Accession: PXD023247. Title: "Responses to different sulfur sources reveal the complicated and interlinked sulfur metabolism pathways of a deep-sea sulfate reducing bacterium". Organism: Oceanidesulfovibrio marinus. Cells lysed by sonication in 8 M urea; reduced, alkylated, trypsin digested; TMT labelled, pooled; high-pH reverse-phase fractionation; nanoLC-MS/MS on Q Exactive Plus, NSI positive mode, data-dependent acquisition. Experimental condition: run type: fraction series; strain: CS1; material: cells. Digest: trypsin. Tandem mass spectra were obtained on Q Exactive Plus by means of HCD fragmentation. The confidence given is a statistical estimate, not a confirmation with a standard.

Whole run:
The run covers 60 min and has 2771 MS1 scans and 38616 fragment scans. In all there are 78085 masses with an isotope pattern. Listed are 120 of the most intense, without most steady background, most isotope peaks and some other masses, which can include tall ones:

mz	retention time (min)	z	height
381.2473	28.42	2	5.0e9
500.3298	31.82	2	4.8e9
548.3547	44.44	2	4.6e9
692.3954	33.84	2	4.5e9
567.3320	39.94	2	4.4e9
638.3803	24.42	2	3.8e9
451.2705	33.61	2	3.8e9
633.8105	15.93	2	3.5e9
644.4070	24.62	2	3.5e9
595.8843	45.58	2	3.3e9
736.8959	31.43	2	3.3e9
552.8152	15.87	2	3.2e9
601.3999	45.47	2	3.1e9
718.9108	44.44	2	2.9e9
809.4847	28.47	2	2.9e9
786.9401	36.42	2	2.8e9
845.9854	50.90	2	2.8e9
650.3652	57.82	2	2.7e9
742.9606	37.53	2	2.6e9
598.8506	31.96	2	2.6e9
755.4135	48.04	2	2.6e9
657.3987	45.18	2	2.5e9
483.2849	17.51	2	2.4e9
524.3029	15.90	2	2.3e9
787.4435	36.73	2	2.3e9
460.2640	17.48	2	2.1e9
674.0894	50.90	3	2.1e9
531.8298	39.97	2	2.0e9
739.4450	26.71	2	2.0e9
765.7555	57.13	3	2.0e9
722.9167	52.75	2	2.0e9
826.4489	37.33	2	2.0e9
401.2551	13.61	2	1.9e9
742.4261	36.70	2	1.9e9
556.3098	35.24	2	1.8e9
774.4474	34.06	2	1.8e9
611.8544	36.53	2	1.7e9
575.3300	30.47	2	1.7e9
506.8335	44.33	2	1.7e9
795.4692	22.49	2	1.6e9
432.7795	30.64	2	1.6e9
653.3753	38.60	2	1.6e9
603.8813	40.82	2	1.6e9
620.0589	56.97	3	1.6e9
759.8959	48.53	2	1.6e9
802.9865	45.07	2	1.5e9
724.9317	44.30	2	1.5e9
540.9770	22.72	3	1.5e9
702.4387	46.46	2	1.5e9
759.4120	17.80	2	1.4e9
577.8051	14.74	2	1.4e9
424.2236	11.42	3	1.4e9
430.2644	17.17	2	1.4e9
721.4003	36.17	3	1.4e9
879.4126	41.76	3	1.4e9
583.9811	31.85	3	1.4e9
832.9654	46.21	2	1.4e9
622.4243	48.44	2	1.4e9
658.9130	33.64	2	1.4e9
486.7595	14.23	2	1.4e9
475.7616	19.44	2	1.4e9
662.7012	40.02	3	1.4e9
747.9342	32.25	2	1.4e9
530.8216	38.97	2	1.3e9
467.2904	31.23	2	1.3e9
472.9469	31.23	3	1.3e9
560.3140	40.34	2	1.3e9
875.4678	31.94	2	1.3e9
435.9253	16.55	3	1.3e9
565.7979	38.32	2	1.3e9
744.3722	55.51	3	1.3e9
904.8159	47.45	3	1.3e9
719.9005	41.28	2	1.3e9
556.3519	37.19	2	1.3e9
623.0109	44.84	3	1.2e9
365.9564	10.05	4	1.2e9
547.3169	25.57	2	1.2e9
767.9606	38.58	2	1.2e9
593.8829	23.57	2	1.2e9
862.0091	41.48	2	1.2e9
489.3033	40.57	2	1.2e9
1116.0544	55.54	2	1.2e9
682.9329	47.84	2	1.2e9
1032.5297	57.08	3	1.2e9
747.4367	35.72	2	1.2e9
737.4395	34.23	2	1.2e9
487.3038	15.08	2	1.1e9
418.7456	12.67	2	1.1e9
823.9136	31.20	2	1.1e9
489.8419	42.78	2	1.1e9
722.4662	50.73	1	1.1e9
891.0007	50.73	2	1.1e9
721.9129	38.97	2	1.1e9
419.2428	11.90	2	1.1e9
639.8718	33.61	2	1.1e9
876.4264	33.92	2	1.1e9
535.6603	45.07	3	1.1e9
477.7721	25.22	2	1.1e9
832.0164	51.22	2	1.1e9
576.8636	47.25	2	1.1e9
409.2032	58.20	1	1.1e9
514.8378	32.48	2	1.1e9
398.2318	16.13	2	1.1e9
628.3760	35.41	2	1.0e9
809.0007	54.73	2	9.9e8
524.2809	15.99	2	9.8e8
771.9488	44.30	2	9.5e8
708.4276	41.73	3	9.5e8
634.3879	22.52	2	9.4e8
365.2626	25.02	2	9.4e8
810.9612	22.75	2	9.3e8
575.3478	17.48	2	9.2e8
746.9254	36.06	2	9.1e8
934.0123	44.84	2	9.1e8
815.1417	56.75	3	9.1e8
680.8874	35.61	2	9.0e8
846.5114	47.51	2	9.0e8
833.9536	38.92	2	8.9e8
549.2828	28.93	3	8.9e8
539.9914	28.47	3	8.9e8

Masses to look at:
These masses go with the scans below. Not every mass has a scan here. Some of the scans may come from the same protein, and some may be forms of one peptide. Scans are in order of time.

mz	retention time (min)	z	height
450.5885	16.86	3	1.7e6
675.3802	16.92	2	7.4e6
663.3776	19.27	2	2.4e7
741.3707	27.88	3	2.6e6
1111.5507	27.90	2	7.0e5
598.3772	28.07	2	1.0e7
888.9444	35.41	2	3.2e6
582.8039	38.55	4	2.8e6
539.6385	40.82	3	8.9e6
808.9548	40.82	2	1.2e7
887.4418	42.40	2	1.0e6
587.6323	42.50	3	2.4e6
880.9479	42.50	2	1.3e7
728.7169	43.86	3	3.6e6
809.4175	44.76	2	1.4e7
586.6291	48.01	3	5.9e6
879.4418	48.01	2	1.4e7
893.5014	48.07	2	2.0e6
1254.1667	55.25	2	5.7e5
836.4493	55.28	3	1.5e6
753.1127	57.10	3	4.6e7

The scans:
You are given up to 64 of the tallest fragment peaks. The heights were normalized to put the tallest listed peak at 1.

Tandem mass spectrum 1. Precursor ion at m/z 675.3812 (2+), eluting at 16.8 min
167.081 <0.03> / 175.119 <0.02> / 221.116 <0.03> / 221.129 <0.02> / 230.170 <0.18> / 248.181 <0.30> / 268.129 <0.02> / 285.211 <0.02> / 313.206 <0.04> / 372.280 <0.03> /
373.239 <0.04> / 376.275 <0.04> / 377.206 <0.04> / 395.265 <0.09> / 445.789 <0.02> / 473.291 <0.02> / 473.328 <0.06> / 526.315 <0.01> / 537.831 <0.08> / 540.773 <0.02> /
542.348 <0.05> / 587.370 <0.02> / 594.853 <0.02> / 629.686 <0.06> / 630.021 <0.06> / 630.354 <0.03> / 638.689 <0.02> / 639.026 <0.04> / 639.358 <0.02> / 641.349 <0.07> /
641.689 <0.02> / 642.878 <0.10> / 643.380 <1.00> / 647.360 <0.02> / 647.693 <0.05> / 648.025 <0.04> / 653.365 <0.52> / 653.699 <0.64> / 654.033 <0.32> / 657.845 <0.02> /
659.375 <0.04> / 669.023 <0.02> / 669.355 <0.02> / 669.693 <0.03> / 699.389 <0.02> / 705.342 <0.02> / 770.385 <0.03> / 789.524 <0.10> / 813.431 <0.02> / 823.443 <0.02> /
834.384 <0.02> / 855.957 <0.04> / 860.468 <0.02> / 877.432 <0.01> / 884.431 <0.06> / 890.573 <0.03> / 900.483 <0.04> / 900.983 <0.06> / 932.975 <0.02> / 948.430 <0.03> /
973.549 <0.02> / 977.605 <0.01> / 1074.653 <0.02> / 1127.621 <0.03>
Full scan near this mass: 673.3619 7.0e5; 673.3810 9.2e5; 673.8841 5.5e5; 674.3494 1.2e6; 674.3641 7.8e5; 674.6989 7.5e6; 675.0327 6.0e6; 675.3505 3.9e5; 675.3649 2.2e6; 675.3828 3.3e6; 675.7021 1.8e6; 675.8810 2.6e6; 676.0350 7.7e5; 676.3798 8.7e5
Fragment matches:
y1 +K(+229.16) 376.275
y2 +P 473.328
y3 +N 587.370
y6 +SGE 860.468
y7 +I 973.549
b1 +(+229.16)-M(+15.99) 377.206
b6 877.432
y4-NH3 699.389
b6-CH4SO 813.431
p-CH4SO^2 643.380
cleaved tag 230.170
Top hit: (+229.16)-M(+15.99)ISGENPK(+229.16)
Assignment confidence: probable, 90%
From: RNA polymerase factor sigma-54 (rpoN, A0A6P1ZBH7)

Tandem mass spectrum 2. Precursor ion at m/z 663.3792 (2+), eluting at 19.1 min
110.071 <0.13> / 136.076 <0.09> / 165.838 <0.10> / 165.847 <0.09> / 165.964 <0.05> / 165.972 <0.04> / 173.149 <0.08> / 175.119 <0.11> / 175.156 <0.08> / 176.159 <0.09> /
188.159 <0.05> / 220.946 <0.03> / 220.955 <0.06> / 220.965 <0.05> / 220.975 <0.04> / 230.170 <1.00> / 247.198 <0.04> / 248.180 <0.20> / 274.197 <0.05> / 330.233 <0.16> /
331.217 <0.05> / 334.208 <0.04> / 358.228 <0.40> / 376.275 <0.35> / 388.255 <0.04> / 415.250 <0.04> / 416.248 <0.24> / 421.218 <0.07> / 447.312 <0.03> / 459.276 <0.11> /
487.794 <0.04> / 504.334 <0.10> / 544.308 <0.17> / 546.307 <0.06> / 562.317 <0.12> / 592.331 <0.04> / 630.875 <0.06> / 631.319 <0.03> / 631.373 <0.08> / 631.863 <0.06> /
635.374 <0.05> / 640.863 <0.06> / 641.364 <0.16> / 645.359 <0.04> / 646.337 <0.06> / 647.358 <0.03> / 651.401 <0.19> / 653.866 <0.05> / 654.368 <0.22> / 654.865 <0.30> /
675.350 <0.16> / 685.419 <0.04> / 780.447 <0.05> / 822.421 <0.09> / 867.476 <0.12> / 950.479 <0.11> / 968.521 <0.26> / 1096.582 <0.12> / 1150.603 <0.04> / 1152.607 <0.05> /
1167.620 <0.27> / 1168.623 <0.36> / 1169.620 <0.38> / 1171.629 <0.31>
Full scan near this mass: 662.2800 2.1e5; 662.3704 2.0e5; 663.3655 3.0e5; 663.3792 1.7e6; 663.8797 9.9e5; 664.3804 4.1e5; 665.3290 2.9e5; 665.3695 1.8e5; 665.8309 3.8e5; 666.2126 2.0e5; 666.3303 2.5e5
Fragment matches:
y1 +K(+229.16) 376.275
y2 +Q 504.334
y3 +F 651.401
y4 +E 780.447
y5 +S 867.476
y6 +T 968.521
b1 +(+229.16)-Q 358.228
b2 +T 459.276
b3 +S 546.307
b4 +E 675.350
b5 +F 822.421
b6 +Q 950.479
a1 330.233
a4 647.358
p-H2O^2 654.368
p-NH3^2 654.865
cleaved tag 230.170
Top hit: (+229.16)-QTSEFQK(+229.16)
Assignment confidence: secure, 99%
From: Crp/Fnr family transcriptional regulator (DQK91_04920, A0A6P1ZJV6)

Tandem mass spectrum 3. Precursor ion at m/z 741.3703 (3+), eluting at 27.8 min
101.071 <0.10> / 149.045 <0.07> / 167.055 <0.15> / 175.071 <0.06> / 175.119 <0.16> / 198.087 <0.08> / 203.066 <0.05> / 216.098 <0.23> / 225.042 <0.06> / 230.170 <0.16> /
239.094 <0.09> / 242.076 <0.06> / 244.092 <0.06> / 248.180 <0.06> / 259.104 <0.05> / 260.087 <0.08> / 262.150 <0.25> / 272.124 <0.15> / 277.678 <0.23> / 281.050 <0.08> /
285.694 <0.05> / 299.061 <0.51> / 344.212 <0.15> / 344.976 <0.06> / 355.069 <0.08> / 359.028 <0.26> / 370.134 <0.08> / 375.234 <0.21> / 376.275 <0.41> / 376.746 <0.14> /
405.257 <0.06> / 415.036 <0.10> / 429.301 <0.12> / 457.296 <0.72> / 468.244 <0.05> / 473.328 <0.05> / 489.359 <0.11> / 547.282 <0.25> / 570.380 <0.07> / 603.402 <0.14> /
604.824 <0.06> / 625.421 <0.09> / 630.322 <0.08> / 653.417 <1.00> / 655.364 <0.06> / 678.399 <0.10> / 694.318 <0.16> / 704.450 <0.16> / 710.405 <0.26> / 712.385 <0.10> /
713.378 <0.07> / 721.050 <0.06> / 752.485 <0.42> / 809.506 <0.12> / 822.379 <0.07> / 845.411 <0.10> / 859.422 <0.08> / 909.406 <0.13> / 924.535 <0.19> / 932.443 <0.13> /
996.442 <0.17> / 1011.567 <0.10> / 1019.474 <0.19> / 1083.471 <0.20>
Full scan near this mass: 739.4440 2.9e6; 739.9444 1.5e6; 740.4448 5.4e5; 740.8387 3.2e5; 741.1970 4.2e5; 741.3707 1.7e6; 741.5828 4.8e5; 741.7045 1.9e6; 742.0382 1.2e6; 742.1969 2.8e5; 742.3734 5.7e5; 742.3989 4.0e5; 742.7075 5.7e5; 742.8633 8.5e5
Fragment matches:
y1 +R 175.119
y2 +S 262.150
y3 +I 375.234
y5 +GD 547.282
y6 +M(+15.99) 694.318
y7 +Q 822.379
y8 +S 909.406
y9 +S 996.442
y10 +S 1083.471
b1 +(+229.16)-N 344.212
b2 +I 457.296
b4 +PV 653.417
b5 +V 752.485
b6 +G 809.506
b7 +D 924.535
b8 +S 1011.567
y6-CH4SO 630.322
y8-CH4SO 845.411
y9-CH4SO 932.443
y10-CH4SO 1019.474
a2 429.301
a4 625.421
int(SS) 175.071
int(SQ-H2O) 198.087
int(DS) 203.066
int(SQ) 216.098
int(GDS-H2O) 242.076
int(GDS) 260.087
int(VGD) 272.124
int(PVVGD) 468.244
imm(Q) 101.071
cleaved tag 230.170
Top hit: (+229.16)-NIPVVGDSQSSSQM(+15.99)GDISR
Assignment confidence: secure, 99%
From: ADP-heptose synthase (E8L03_01220, A0ABX6ND00)

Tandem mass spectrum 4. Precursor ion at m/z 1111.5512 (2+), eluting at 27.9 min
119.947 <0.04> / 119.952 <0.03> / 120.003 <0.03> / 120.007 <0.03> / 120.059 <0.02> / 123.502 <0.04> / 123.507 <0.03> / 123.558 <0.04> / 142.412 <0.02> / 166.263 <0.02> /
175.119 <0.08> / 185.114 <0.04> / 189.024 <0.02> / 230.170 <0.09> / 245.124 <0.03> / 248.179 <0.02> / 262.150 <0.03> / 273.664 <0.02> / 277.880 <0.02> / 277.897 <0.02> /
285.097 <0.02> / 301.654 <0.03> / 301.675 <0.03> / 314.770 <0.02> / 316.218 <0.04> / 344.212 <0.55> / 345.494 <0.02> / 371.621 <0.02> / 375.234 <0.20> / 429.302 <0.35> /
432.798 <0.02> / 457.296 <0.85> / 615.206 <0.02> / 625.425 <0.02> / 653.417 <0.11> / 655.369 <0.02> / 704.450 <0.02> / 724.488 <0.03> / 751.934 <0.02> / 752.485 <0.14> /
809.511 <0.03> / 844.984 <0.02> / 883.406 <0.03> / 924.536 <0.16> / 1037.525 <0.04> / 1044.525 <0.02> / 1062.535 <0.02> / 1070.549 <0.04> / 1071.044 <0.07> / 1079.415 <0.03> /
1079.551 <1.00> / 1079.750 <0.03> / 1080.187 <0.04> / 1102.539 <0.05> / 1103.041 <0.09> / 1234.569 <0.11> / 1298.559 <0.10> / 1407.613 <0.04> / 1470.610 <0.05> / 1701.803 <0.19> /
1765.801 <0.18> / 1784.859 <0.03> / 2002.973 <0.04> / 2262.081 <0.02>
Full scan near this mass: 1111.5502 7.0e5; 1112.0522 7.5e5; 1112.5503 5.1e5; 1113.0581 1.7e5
The same neutral mass as scan 3, at another charge and at about the same time. The peaks in common include that scan's b2, b4, b5, b6, b7, y1, y2 and y3.
Fragment matches:
y1 +R 175.119
y2 +S 262.150
y3 +I 375.234
y12 1298.559
y14 +GD 1470.610
y17 +PVV 1765.801
y17^2 883.406
b1 +(+229.16)-N 344.212
b2 +I 457.296
b4 +PV 653.417
b5 +V 752.485
b6 +G 809.511
b7 +D 924.536
y2-NH3 245.124
y12-CH4SO 1234.569
y17-CH4SO 1701.803
a1 316.218
a2 429.302
a4 625.425
a5 724.488
p-CH4SO^2 1079.551
p-H2O^2 1102.539
p-NH3^2 1103.041
cleaved tag 230.170
Top hit: (+229.16)-NIPVVGDSQSSSQM(+15.99)GDISR
Assignment confidence: secure, 99%
From: ADP-heptose synthase (E8L03_01220, A0ABX6ND00)

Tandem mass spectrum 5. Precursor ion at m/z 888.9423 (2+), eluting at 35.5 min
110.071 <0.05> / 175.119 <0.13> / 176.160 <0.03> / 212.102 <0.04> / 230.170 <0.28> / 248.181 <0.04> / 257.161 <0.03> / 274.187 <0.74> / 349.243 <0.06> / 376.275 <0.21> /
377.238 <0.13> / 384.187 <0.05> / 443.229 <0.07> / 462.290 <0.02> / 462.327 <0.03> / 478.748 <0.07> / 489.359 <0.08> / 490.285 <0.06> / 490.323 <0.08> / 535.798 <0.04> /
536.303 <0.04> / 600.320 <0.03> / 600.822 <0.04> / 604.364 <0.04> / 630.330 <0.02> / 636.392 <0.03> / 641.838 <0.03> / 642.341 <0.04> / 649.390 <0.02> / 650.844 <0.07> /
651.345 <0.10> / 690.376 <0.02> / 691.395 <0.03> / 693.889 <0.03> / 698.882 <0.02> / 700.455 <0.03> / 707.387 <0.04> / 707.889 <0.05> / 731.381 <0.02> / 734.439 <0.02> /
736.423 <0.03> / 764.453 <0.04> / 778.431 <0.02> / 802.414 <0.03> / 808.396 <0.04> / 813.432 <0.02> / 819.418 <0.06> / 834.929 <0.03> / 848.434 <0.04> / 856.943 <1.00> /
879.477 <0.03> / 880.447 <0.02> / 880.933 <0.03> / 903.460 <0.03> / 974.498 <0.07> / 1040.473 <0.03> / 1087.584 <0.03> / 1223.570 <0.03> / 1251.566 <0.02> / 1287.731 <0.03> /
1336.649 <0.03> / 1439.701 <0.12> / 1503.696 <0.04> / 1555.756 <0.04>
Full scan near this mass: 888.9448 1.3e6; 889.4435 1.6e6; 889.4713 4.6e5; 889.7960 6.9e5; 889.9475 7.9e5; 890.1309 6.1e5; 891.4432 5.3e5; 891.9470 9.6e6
Fragment matches:
y1 +R 175.119
y2 +V 274.187
b1 +(+229.16)-F 377.238
b2 +I 490.323
b3 +N 604.364
b4 +S 691.395
b5 +S 778.431
b6 +T 879.477
b11 1503.696
y2-NH3 257.161
y11-CH4SO 1223.570
y12-CH4SO 1336.649
b11-CH4SO 1439.701
a1 349.243
a2 462.327
p-CH4SO^2 856.943
cleaved tag 230.170
Top hit: (+229.16)-FINSSTM(+15.99)TNFDVR
Assignment confidence: secure, 99%
From: Copper resistance system multicopper oxidase (E8L03_02415, A0ABX6NDL7)

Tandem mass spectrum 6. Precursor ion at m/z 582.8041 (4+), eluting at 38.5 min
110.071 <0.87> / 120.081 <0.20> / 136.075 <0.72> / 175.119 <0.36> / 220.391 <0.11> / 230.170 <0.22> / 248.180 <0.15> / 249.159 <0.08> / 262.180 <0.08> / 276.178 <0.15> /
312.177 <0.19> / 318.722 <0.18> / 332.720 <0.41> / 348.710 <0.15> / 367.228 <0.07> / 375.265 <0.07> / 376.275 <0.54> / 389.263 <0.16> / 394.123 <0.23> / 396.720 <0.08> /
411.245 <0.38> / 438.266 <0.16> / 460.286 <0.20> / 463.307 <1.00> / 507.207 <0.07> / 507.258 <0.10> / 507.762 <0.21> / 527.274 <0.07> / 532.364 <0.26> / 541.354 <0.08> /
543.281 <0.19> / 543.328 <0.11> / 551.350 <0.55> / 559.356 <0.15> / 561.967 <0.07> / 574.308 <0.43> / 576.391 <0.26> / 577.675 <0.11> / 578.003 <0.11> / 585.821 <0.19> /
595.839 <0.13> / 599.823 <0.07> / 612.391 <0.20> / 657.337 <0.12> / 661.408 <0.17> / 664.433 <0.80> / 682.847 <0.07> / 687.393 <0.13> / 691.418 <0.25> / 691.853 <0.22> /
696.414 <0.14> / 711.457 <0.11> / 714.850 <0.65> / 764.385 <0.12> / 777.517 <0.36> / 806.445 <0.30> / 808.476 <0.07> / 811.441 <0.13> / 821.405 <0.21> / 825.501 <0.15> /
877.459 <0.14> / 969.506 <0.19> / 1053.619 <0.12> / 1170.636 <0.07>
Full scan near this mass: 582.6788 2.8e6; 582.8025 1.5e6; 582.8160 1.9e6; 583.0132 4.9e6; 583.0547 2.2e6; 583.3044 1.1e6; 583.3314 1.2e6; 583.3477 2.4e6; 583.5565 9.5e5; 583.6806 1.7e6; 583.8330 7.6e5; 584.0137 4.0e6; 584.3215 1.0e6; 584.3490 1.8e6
Fragment matches:
y1 +R 175.119
y2 +H 312.177
y3 +V 411.245
y4 +Y 574.308
y5 +L 687.393
b6 877.459
b7^2 +H 507.762
b8^2 +A 543.281
b9^2 +L 599.823
b10^2 +D 657.337
b11^2 +D 714.850
b12^2 +V 764.385
b13^2 +N 821.405
imm(H) 110.071
imm(F) 120.081
imm(Y) 136.075
cleaved tag 230.170
Top hit: (+229.16)-TFENGVHALDDVNLYVHR
Assignment confidence: secure, 99%
From: Peptide ABC transporter ATP-binding protein (DQK91_17570, A0A6P1ZFU4)

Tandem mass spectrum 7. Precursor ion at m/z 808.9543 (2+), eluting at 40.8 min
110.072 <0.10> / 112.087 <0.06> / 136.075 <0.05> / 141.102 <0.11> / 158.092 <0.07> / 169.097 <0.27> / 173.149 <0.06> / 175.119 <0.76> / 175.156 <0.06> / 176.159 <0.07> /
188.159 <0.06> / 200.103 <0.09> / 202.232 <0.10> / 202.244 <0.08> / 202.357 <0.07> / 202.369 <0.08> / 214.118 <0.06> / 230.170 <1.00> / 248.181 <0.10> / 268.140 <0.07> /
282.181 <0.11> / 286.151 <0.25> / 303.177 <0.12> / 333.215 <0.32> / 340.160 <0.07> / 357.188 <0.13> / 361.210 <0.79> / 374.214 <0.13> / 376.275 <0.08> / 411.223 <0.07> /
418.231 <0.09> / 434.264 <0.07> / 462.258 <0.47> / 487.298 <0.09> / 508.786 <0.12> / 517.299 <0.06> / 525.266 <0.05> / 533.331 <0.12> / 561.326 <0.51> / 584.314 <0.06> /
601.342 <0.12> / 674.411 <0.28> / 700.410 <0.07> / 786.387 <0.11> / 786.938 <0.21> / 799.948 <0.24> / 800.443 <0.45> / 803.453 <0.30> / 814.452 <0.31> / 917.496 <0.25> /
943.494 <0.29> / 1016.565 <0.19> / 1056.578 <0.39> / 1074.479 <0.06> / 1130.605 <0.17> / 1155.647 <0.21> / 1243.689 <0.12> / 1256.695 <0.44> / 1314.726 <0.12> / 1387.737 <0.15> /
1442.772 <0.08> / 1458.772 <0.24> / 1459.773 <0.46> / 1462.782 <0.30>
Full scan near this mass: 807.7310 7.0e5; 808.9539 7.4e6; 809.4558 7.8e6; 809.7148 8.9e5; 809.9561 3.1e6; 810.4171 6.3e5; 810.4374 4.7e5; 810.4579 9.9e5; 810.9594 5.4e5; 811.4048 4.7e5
Fragment matches:
y1 +R 175.119
y2 +Q 303.177
y3 +A 374.214
y4 +L 487.298
y5 +N 601.342
y6 +V 700.410
y7 +N 814.452
y8 +E 943.494
y9 +L 1056.578
y10 +V 1155.647
y11 +T 1256.695
b1 +(+229.16)-M 361.210
b2 +T 462.258
b3 +V 561.326
b4 +L 674.411
b5 +E 803.453
b6 +N 917.496
b7 +V 1016.565
b8 +N 1130.605
b9 +L 1243.689
b10 +A 1314.726
y1-NH3 158.092
y2-NH3 286.151
y3-NH3 357.188
y5-NH3 584.314
a1 333.215
a2 434.264
a3 533.331
p-H2O^2 799.948
p-NH3^2 800.443
int(AQ) 200.103
int(NV) 214.118
imm(R-NH3) 112.087
cleaved tag 230.170
Top hit: (+229.16)-MTVLENVNLAQR
Assignment confidence: secure, 99%
From: Peptide ABC transporter ATP-binding protein (DQK91_17570, A0A6P1ZFU4)

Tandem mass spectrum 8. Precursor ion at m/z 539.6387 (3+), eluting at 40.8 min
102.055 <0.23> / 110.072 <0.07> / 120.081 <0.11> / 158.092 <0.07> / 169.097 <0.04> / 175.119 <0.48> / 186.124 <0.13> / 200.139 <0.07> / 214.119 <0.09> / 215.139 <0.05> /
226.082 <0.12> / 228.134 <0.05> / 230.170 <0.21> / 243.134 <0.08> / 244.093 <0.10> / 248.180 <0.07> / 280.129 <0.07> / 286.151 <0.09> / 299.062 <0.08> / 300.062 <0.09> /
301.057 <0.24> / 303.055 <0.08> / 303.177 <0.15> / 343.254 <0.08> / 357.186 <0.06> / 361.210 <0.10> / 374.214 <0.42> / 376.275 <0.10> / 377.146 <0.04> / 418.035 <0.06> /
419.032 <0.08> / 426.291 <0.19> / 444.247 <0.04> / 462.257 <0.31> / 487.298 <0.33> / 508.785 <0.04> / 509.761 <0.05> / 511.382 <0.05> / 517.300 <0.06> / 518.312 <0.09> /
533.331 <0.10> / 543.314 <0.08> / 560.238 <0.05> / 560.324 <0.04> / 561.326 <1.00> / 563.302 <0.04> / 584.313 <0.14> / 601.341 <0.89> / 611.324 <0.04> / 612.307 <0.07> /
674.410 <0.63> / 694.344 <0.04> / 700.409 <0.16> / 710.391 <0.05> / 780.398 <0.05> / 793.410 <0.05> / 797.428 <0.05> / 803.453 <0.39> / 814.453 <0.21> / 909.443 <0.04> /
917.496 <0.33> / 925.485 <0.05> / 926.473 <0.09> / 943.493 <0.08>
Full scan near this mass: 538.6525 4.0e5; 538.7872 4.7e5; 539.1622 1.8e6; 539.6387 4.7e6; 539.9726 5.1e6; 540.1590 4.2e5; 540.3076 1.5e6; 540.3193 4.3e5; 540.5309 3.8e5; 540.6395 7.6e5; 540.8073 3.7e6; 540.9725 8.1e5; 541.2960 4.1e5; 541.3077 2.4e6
The same neutral mass as scan 7, in a different charge state and at about the same time. The peaks in common include that scan's y1, y2, y3, y4, y5, y6, y7 and y8.
Fragment matches:
y1 +R 175.119
y2 +Q 303.177
y3 +A 374.214
y4 +L 487.298
y5 +N 601.341
y6 +V 700.409
y7 +N 814.453
y8 +E 943.493
b1 +(+229.16)-M 361.210
b2 +T 462.257
b3 +V 561.326
b4 +L 674.410
b5 +E 803.453
b6 +N 917.496
y1-NH3 158.092
y2-NH3 286.151
y3-NH3 357.186
y5-NH3 584.313
y7-NH3 797.428
y8-H2O 925.485
y8-NH3 926.473
b2-H2O 444.247
b3-H2O 543.314
a3 533.331
int(NV-CO) 186.124
int(NL-CO) 200.139
int(NV) 214.119
int(LE-CO) 215.139
int(EN-H2O) 226.082
int(NL) 228.134
int(LE) 243.134
int(EN) 244.093
imm(E) 102.055
cleaved tag 230.170
Top hit: (+229.16)-MTVLENVNLAQR
Assignment confidence: secure, 99%
From: Peptide ABC transporter ATP-binding protein (DQK91_17570, A0A6P1ZFU4)

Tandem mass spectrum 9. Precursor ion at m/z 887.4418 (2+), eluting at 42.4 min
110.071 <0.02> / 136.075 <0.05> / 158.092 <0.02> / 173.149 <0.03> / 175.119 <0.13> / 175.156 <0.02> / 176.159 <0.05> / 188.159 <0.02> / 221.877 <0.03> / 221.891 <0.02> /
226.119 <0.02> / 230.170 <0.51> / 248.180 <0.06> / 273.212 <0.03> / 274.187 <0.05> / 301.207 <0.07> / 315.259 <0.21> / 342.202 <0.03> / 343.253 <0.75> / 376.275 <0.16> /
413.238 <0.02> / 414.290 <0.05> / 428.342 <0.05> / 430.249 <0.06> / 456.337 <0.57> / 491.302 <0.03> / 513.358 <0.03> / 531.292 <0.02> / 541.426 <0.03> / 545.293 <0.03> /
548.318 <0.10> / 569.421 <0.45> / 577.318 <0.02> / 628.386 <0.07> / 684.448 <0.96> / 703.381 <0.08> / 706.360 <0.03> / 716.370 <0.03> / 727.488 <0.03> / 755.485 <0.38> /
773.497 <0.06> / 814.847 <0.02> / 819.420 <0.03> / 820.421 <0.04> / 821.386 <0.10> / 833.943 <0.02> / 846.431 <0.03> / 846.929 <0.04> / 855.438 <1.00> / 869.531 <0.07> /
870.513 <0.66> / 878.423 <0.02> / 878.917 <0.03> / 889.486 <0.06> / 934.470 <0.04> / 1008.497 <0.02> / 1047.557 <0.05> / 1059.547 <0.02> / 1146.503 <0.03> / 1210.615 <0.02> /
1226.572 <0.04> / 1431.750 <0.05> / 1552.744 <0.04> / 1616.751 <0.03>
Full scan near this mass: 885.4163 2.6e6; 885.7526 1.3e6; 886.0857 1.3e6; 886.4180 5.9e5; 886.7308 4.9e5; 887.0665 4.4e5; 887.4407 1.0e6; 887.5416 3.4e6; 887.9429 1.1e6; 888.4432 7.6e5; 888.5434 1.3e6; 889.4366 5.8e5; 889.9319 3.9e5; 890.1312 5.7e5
Fragment matches:
y1 +R 175.119
b1 +(+229.16)-A 301.207
b2 +E 430.249
b3 +F 577.318
b4 +E 706.360
b5 +D 821.386
b6 +L 934.470
b7 +L 1047.557
b8 +Y 1210.615
y1-NH3 158.092
y7-CH4SO 889.486
a1 273.212
p-CH4SO^2 855.438
p-H2O^2 878.423
p-NH3^2 878.917
imm(Y) 136.075
cleaved tag 230.170
Top hit: (+229.16)-AEFEDLLYQNM(+15.99)R
Assignment confidence: probable, 90%
From: Flagellar basal-body rod protein FlgG (flgG, A0A6P1ZHV7)

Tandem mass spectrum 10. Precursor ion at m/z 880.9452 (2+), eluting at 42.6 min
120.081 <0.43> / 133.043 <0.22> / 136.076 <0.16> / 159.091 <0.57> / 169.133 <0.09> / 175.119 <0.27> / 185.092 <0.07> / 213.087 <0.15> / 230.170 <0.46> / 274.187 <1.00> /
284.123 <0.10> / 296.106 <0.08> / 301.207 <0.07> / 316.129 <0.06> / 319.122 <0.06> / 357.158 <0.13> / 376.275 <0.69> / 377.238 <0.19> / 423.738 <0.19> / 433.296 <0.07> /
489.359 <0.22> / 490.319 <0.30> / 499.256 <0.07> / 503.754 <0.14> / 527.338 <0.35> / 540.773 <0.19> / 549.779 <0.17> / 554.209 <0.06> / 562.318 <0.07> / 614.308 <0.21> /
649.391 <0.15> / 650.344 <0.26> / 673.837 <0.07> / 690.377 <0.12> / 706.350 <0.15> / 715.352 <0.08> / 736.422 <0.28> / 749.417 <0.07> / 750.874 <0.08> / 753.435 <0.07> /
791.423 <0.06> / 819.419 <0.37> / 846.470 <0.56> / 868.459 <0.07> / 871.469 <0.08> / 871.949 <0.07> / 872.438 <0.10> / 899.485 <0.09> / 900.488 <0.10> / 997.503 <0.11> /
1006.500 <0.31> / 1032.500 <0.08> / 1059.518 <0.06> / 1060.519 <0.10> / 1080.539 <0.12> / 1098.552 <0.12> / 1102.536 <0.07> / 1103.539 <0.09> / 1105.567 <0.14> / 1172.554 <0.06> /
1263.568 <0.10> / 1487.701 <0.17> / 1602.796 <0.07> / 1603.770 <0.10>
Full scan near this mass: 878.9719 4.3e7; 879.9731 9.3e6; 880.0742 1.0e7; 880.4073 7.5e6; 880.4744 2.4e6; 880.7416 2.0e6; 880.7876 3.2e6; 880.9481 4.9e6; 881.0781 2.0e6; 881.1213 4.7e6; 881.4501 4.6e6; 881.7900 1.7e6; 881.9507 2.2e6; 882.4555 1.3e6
Compared with scan 5, the neutral mass is about 15.99 Da lighter. Shared peaks include scan 5's b1, b2, y1 and y2. Moved by the same mass: scan 5's b11 to 1487.701.
Fragment matches:
y1 +R 175.119
y2 +V 274.187
b1 +(+229.16)-F 377.238
b2 +I 490.319
b11 1487.701
p-NH3^2 872.438
imm(F) 120.081
cleaved tag 230.170
Top hit: (+229.16)-FINSSTMTNFDVR
Assignment confidence: probable, 90%
From: Copper resistance system multicopper oxidase (E8L03_02415, A0ABX6NDL7)
Probably co-isolated: (+229.16)-AFNQEPDAC(+57.02)WEC(+57.02)YSC(+57.02)IK(+229.16) [z=3] - y1 376.275, y2 489.359, b3 562.318, y3 649.391, b4 690.377, y4 736.422, b5 819.419, y5 899.485, y6 1059.518, b8 1102.536

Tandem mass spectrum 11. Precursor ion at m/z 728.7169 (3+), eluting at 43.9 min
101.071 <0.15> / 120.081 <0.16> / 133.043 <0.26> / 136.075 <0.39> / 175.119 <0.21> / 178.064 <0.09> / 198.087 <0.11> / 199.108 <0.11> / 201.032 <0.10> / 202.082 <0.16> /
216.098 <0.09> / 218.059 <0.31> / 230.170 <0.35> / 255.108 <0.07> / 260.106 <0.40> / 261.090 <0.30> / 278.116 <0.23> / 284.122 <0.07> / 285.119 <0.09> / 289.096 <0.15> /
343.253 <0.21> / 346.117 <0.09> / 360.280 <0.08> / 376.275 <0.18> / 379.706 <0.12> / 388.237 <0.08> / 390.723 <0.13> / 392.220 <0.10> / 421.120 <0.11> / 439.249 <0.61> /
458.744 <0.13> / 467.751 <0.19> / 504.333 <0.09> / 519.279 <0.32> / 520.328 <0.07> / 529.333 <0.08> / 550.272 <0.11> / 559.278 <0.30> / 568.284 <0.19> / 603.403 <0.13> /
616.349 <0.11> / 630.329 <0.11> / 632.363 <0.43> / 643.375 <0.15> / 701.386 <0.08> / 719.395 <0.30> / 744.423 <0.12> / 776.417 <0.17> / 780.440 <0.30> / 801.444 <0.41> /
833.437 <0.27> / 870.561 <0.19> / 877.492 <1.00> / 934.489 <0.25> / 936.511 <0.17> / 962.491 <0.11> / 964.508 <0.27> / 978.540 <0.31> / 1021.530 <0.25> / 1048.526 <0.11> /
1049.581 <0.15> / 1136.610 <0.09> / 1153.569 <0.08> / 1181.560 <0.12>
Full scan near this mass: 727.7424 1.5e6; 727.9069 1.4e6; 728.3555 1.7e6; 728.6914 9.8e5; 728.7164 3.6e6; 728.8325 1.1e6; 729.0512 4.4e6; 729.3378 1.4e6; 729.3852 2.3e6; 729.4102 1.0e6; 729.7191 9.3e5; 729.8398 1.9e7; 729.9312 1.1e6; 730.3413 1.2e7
Fragment matches:
y1 +R 175.119
y6 780.440
y6^2 390.723
y7 +P 877.492
y7^2 439.249
y8 +T 978.540
y9 +A 1049.581
y10 +S 1136.610
b2 +(+229.16)-SA 388.237
b3 +M 519.279
b4 +L 632.363
b5 +S 719.395
b6 +G 776.417
b7 +G 833.437
b8 +T 934.489
b9 +N 1048.526
b5-H2O 701.386
int(TN-H2O) 198.087
int(TP) 199.108
int(NS) 202.082
int(TN) 216.098
imm(F) 120.081
imm(Y) 136.075
cleaved tag 230.170
Top hit: (+229.16)-SAMLSGGTNSATPPFYVVR
Assignment confidence: secure, 99%
From: Major royal jelly protein (DQK91_03865, A0A6P1ZNF1)

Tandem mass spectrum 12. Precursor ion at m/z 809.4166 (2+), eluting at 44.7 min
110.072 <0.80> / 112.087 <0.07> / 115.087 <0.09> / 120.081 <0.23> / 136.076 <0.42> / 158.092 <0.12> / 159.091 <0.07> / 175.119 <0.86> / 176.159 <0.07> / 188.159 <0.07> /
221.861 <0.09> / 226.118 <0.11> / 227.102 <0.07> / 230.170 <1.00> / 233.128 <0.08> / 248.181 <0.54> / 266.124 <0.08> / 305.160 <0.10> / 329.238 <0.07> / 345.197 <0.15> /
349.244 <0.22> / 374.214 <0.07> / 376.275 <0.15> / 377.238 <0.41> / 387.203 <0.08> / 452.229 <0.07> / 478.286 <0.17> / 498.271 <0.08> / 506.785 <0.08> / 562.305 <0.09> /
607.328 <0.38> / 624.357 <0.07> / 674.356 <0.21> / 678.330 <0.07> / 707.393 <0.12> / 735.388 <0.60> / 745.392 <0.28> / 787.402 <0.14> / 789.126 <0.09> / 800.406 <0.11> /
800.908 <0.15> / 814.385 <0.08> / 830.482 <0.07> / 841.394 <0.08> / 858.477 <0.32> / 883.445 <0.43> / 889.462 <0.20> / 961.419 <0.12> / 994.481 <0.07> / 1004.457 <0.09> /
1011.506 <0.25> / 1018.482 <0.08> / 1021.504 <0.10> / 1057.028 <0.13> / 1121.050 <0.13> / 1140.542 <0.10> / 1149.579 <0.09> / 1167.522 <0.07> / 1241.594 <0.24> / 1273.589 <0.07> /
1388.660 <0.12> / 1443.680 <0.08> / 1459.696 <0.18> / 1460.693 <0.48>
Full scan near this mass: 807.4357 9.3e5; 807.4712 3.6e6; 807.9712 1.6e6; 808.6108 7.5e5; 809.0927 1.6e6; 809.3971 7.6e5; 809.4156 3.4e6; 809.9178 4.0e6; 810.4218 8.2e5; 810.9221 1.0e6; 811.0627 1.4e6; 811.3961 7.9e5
Fragment matches:
y1 +R 175.119
y7 883.445
y8 +Q 1011.506
y9 +E 1140.542
y10 +T 1241.594
b1 +(+229.16)-F 377.238
b2 +T 478.286
b3 +E 607.328
b4 +Q 735.388
b6 +PG 889.462
b8 +PY 1149.579
y1-NH3 158.092
y2-NH3 305.160
y3-NH3 452.229
y8-NH3 994.481
a1 349.244
a4 707.393
p-H2O^2 800.406
p-NH3^2 800.908
int(QP) 226.118
imm(R-NH3) 112.087
imm(F) 120.081
imm(Y) 136.076
cleaved tag 230.170
Top hit: (+229.16)-FTEQPGPYFFR
Assignment confidence: secure, 99%
From: Copper resistance system multicopper oxidase (E8L03_02415, A0ABX6NDL7)

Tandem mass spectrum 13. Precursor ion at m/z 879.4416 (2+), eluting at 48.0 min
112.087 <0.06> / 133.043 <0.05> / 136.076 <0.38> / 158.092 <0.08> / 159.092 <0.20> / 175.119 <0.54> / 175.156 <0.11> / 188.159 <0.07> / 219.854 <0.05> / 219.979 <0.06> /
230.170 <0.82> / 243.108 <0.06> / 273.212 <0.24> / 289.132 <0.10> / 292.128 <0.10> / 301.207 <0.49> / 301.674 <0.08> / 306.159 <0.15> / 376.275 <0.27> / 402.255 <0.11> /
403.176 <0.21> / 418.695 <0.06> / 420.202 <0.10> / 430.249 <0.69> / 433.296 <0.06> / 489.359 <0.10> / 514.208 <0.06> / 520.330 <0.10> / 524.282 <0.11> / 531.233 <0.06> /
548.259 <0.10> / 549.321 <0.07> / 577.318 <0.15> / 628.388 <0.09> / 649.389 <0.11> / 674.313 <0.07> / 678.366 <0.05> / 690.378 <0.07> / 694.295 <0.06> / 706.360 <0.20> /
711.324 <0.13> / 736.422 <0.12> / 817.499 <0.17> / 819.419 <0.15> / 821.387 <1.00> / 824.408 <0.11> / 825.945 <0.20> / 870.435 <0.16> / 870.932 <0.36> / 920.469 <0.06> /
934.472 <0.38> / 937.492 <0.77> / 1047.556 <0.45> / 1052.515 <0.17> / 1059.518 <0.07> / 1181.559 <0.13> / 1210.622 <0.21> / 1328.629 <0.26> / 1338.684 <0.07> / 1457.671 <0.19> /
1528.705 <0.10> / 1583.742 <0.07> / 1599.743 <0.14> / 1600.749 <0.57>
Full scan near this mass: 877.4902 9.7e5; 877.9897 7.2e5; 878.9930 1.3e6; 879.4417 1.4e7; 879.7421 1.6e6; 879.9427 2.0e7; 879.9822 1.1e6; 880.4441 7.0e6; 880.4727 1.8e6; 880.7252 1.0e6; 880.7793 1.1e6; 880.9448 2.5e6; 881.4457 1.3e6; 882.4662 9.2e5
Relative to scan 9, the neutral mass is about 16.00 Da lighter. The peaks in common include scan 9's b2, b3, b4, b5, b6, b7, b8 and y1.
Fragment matches:
y1 +R 175.119
y2 +M 306.159
y3 +N 420.202
y4 +Q 548.259
y5 +Y 711.324
y6 +L 824.408
y7 +L 937.492
y8 +D 1052.515
y9 +E 1181.559
y10 +F 1328.629
y11 +E 1457.671
b1 +(+229.16)-A 301.207
b2 +E 430.249
b3 +F 577.318
b4 +E 706.360
b5 +D 821.387
b6 +L 934.472
b7 +L 1047.556
b8 +Y 1210.622
b9 +Q 1338.684
y1-NH3 158.092
y2-NH3 289.132
y3-NH3 403.176
y4-NH3 531.233
y5-NH3 694.295
y7-NH3 920.469
a1 273.212
a2 402.255
a3 549.321
a4 678.366
p-H2O^2 870.435
p-NH3^2 870.932
int(QN) 243.108
int(YQ) 292.128
imm(R-NH3) 112.087
imm(Y) 136.076
cleaved tag 230.170
Top hit: (+229.16)-AEFEDLLYQNMR
Assignment confidence: secure, 99%
From: Flagellar basal-body rod protein FlgG (flgG, A0A6P1ZHV7)

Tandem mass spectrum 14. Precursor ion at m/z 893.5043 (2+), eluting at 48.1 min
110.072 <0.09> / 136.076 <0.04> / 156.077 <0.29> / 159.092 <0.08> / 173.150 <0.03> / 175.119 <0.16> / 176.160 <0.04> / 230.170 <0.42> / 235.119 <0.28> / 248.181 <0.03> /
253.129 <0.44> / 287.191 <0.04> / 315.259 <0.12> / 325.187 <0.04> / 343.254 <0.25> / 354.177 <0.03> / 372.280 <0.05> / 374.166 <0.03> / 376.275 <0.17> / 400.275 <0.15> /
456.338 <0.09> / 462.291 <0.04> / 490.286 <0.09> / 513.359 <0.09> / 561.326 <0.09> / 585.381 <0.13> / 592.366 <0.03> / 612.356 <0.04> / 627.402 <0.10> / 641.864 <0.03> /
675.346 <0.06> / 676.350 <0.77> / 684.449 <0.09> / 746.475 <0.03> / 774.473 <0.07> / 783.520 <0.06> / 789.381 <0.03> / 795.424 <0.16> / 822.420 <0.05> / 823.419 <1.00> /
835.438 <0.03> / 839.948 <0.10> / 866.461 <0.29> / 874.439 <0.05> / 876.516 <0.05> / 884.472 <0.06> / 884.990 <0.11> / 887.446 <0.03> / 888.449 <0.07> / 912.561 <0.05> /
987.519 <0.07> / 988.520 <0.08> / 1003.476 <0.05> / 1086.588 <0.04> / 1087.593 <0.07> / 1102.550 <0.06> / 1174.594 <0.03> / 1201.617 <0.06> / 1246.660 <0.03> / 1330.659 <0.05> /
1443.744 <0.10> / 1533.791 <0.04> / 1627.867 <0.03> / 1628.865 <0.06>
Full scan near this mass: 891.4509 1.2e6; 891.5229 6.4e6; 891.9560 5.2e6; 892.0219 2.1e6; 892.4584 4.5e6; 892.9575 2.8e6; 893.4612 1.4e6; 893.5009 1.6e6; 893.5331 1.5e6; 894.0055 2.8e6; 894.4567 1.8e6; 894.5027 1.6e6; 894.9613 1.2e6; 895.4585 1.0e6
Fragment matches:
y1 +R 175.119
y6 675.346
y8 +QA 874.439
y9 +E 1003.476
y10 +V 1102.550
y11 +V 1201.617
y12 +E 1330.659
y13 +L 1443.744
b1 +(+229.16)-I 343.254
b2 +L 456.338
b3 +E 585.381
b4 +V 684.449
b5 +V 783.520
b6 +E 912.561
y3-NH3 374.166
a1 315.259
p-NH3^2 884.990
cleaved tag 230.170
Top hit: (+229.16)-ILEVVEQANGLSER
Assignment confidence: secure, 99%
From: PAS domain-containing protein (E8L03_03635, A0ABX6NBV5)

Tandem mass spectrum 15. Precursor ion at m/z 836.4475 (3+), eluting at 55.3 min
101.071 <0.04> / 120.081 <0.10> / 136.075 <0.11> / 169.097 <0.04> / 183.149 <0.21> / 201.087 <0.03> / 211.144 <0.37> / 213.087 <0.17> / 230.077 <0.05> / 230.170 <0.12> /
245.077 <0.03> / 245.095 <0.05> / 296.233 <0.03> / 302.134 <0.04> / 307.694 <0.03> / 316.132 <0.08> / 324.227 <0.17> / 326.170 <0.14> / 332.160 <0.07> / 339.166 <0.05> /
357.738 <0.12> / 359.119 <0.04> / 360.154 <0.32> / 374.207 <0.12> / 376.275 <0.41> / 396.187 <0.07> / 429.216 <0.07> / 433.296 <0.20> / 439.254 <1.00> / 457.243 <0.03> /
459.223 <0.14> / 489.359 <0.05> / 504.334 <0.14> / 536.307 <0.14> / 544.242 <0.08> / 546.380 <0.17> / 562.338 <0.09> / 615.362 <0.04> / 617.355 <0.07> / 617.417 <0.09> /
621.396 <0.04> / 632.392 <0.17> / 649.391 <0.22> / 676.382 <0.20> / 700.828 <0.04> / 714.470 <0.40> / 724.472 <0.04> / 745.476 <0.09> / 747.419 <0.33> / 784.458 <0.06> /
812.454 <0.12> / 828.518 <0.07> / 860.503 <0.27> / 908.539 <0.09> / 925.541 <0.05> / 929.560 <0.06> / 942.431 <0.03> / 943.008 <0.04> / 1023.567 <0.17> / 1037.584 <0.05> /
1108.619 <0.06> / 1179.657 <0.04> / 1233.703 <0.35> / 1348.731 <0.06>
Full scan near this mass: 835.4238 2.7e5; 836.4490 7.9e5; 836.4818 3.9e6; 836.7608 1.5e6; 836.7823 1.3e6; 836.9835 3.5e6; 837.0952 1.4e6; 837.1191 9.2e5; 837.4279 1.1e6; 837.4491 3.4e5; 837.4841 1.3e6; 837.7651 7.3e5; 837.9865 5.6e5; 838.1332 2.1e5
Fragment matches:
y1 +K(+229.16) 376.275
y2 +L 489.359
y3 +G 546.380
y4 +A 617.417
y5 +P 714.470
y5^2 357.738
y6 +N 828.518
y7 +T 929.560
b3 +GGD 230.077
b4 +E 359.119
imm(F) 120.081
imm(Y) 136.075
cleaved tag 230.170
Top hit: GGDELATAEIPIYTFTNPAGLK(+229.16)
Assignment confidence: probable, 90%
From: Flagellar basal-body rod protein FlgG (flgG, A0A6P1ZHV7)

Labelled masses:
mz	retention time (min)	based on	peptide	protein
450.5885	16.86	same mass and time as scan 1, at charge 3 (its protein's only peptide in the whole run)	(+229.16)-M(+15.99)ISGENPK(+229.16)	rpoN (rests on one peptide)
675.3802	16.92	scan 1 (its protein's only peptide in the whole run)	(+229.16)-M(+15.99)ISGENPK(+229.16)	rpoN (rests on one peptide)
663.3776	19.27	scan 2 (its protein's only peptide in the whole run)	(+229.16)-QTSEFQK(+229.16)	Crp/Fnr family transcriptional regulator (A0A6P1ZJV6) (rests on one peptide)
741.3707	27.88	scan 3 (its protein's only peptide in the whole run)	(+229.16)-NIPVVGDSQSSSQM(+15.99)GDISR	ADP-heptose synthase (A0ABX6ND00) (rests on one peptide)
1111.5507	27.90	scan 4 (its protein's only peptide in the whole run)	(+229.16)-NIPVVGDSQSSSQM(+15.99)GDISR	ADP-heptose synthase (A0ABX6ND00) (rests on one peptide)
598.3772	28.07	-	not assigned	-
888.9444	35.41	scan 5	(+229.16)-FINSSTM(+15.99)TNFDVR	Copper resistance system multicopper oxidase (A0ABX6NDL7)
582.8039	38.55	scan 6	(+229.16)-TFENGVHALDDVNLYVHR	Peptide ABC transporter ATP-binding protein (A0A6P1ZFU4)
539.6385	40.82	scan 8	(+229.16)-MTVLENVNLAQR	Peptide ABC transporter ATP-binding protein (A0A6P1ZFU4)
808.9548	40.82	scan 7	(+229.16)-MTVLENVNLAQR	Peptide ABC transporter ATP-binding protein (A0A6P1ZFU4)
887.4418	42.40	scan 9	(+229.16)-AEFEDLLYQNM(+15.99)R	flgG
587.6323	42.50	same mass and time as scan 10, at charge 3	(+229.16)-FINSSTMTNFDVR	Copper resistance system multicopper oxidase (A0ABX6NDL7)
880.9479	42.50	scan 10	(+229.16)-FINSSTMTNFDVR	Copper resistance system multicopper oxidase (A0ABX6NDL7)
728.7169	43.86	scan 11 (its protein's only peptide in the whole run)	(+229.16)-SAMLSGGTNSATPPFYVVR	Major royal jelly protein (A0A6P1ZNF1) (rests on one peptide)
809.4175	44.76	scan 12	(+229.16)-FTEQPGPYFFR	Copper resistance system multicopper oxidase (A0ABX6NDL7)
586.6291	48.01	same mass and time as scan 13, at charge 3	(+229.16)-AEFEDLLYQNMR	flgG
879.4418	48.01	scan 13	(+229.16)-AEFEDLLYQNMR	flgG
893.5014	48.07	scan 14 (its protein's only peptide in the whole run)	(+229.16)-ILEVVEQANGLSER	PAS domain-containing protein (A0ABX6NBV5) (rests on one peptide)
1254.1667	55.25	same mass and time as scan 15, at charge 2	GGDELATAEIPIYTFTNPAGLK(+229.16)	flgG
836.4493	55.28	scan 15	GGDELATAEIPIYTFTNPAGLK(+229.16)	flgG
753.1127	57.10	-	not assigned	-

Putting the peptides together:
- Scans 5, 10 and 12: 2 peptides of Copper resistance system multicopper oxidase (E8L03_02415, A0ABX6NDL7). These scans cover residues 277-289 and 497-507 of its 589 residues.
- Scans 6, 7 and 8: 2 peptides of Peptide ABC transporter ATP-binding protein (DQK91_17570, A0A6P1ZFU4). These scans cover residues 38-55 and 121-132 of its 269 residues.
- Scans 9, 13 and 15: 2 peptides of Flagellar basal-body rod protein FlgG (flgG, A0A6P1ZHV7). These scans cover residues 39-50 and 162-183 of its 260 residues.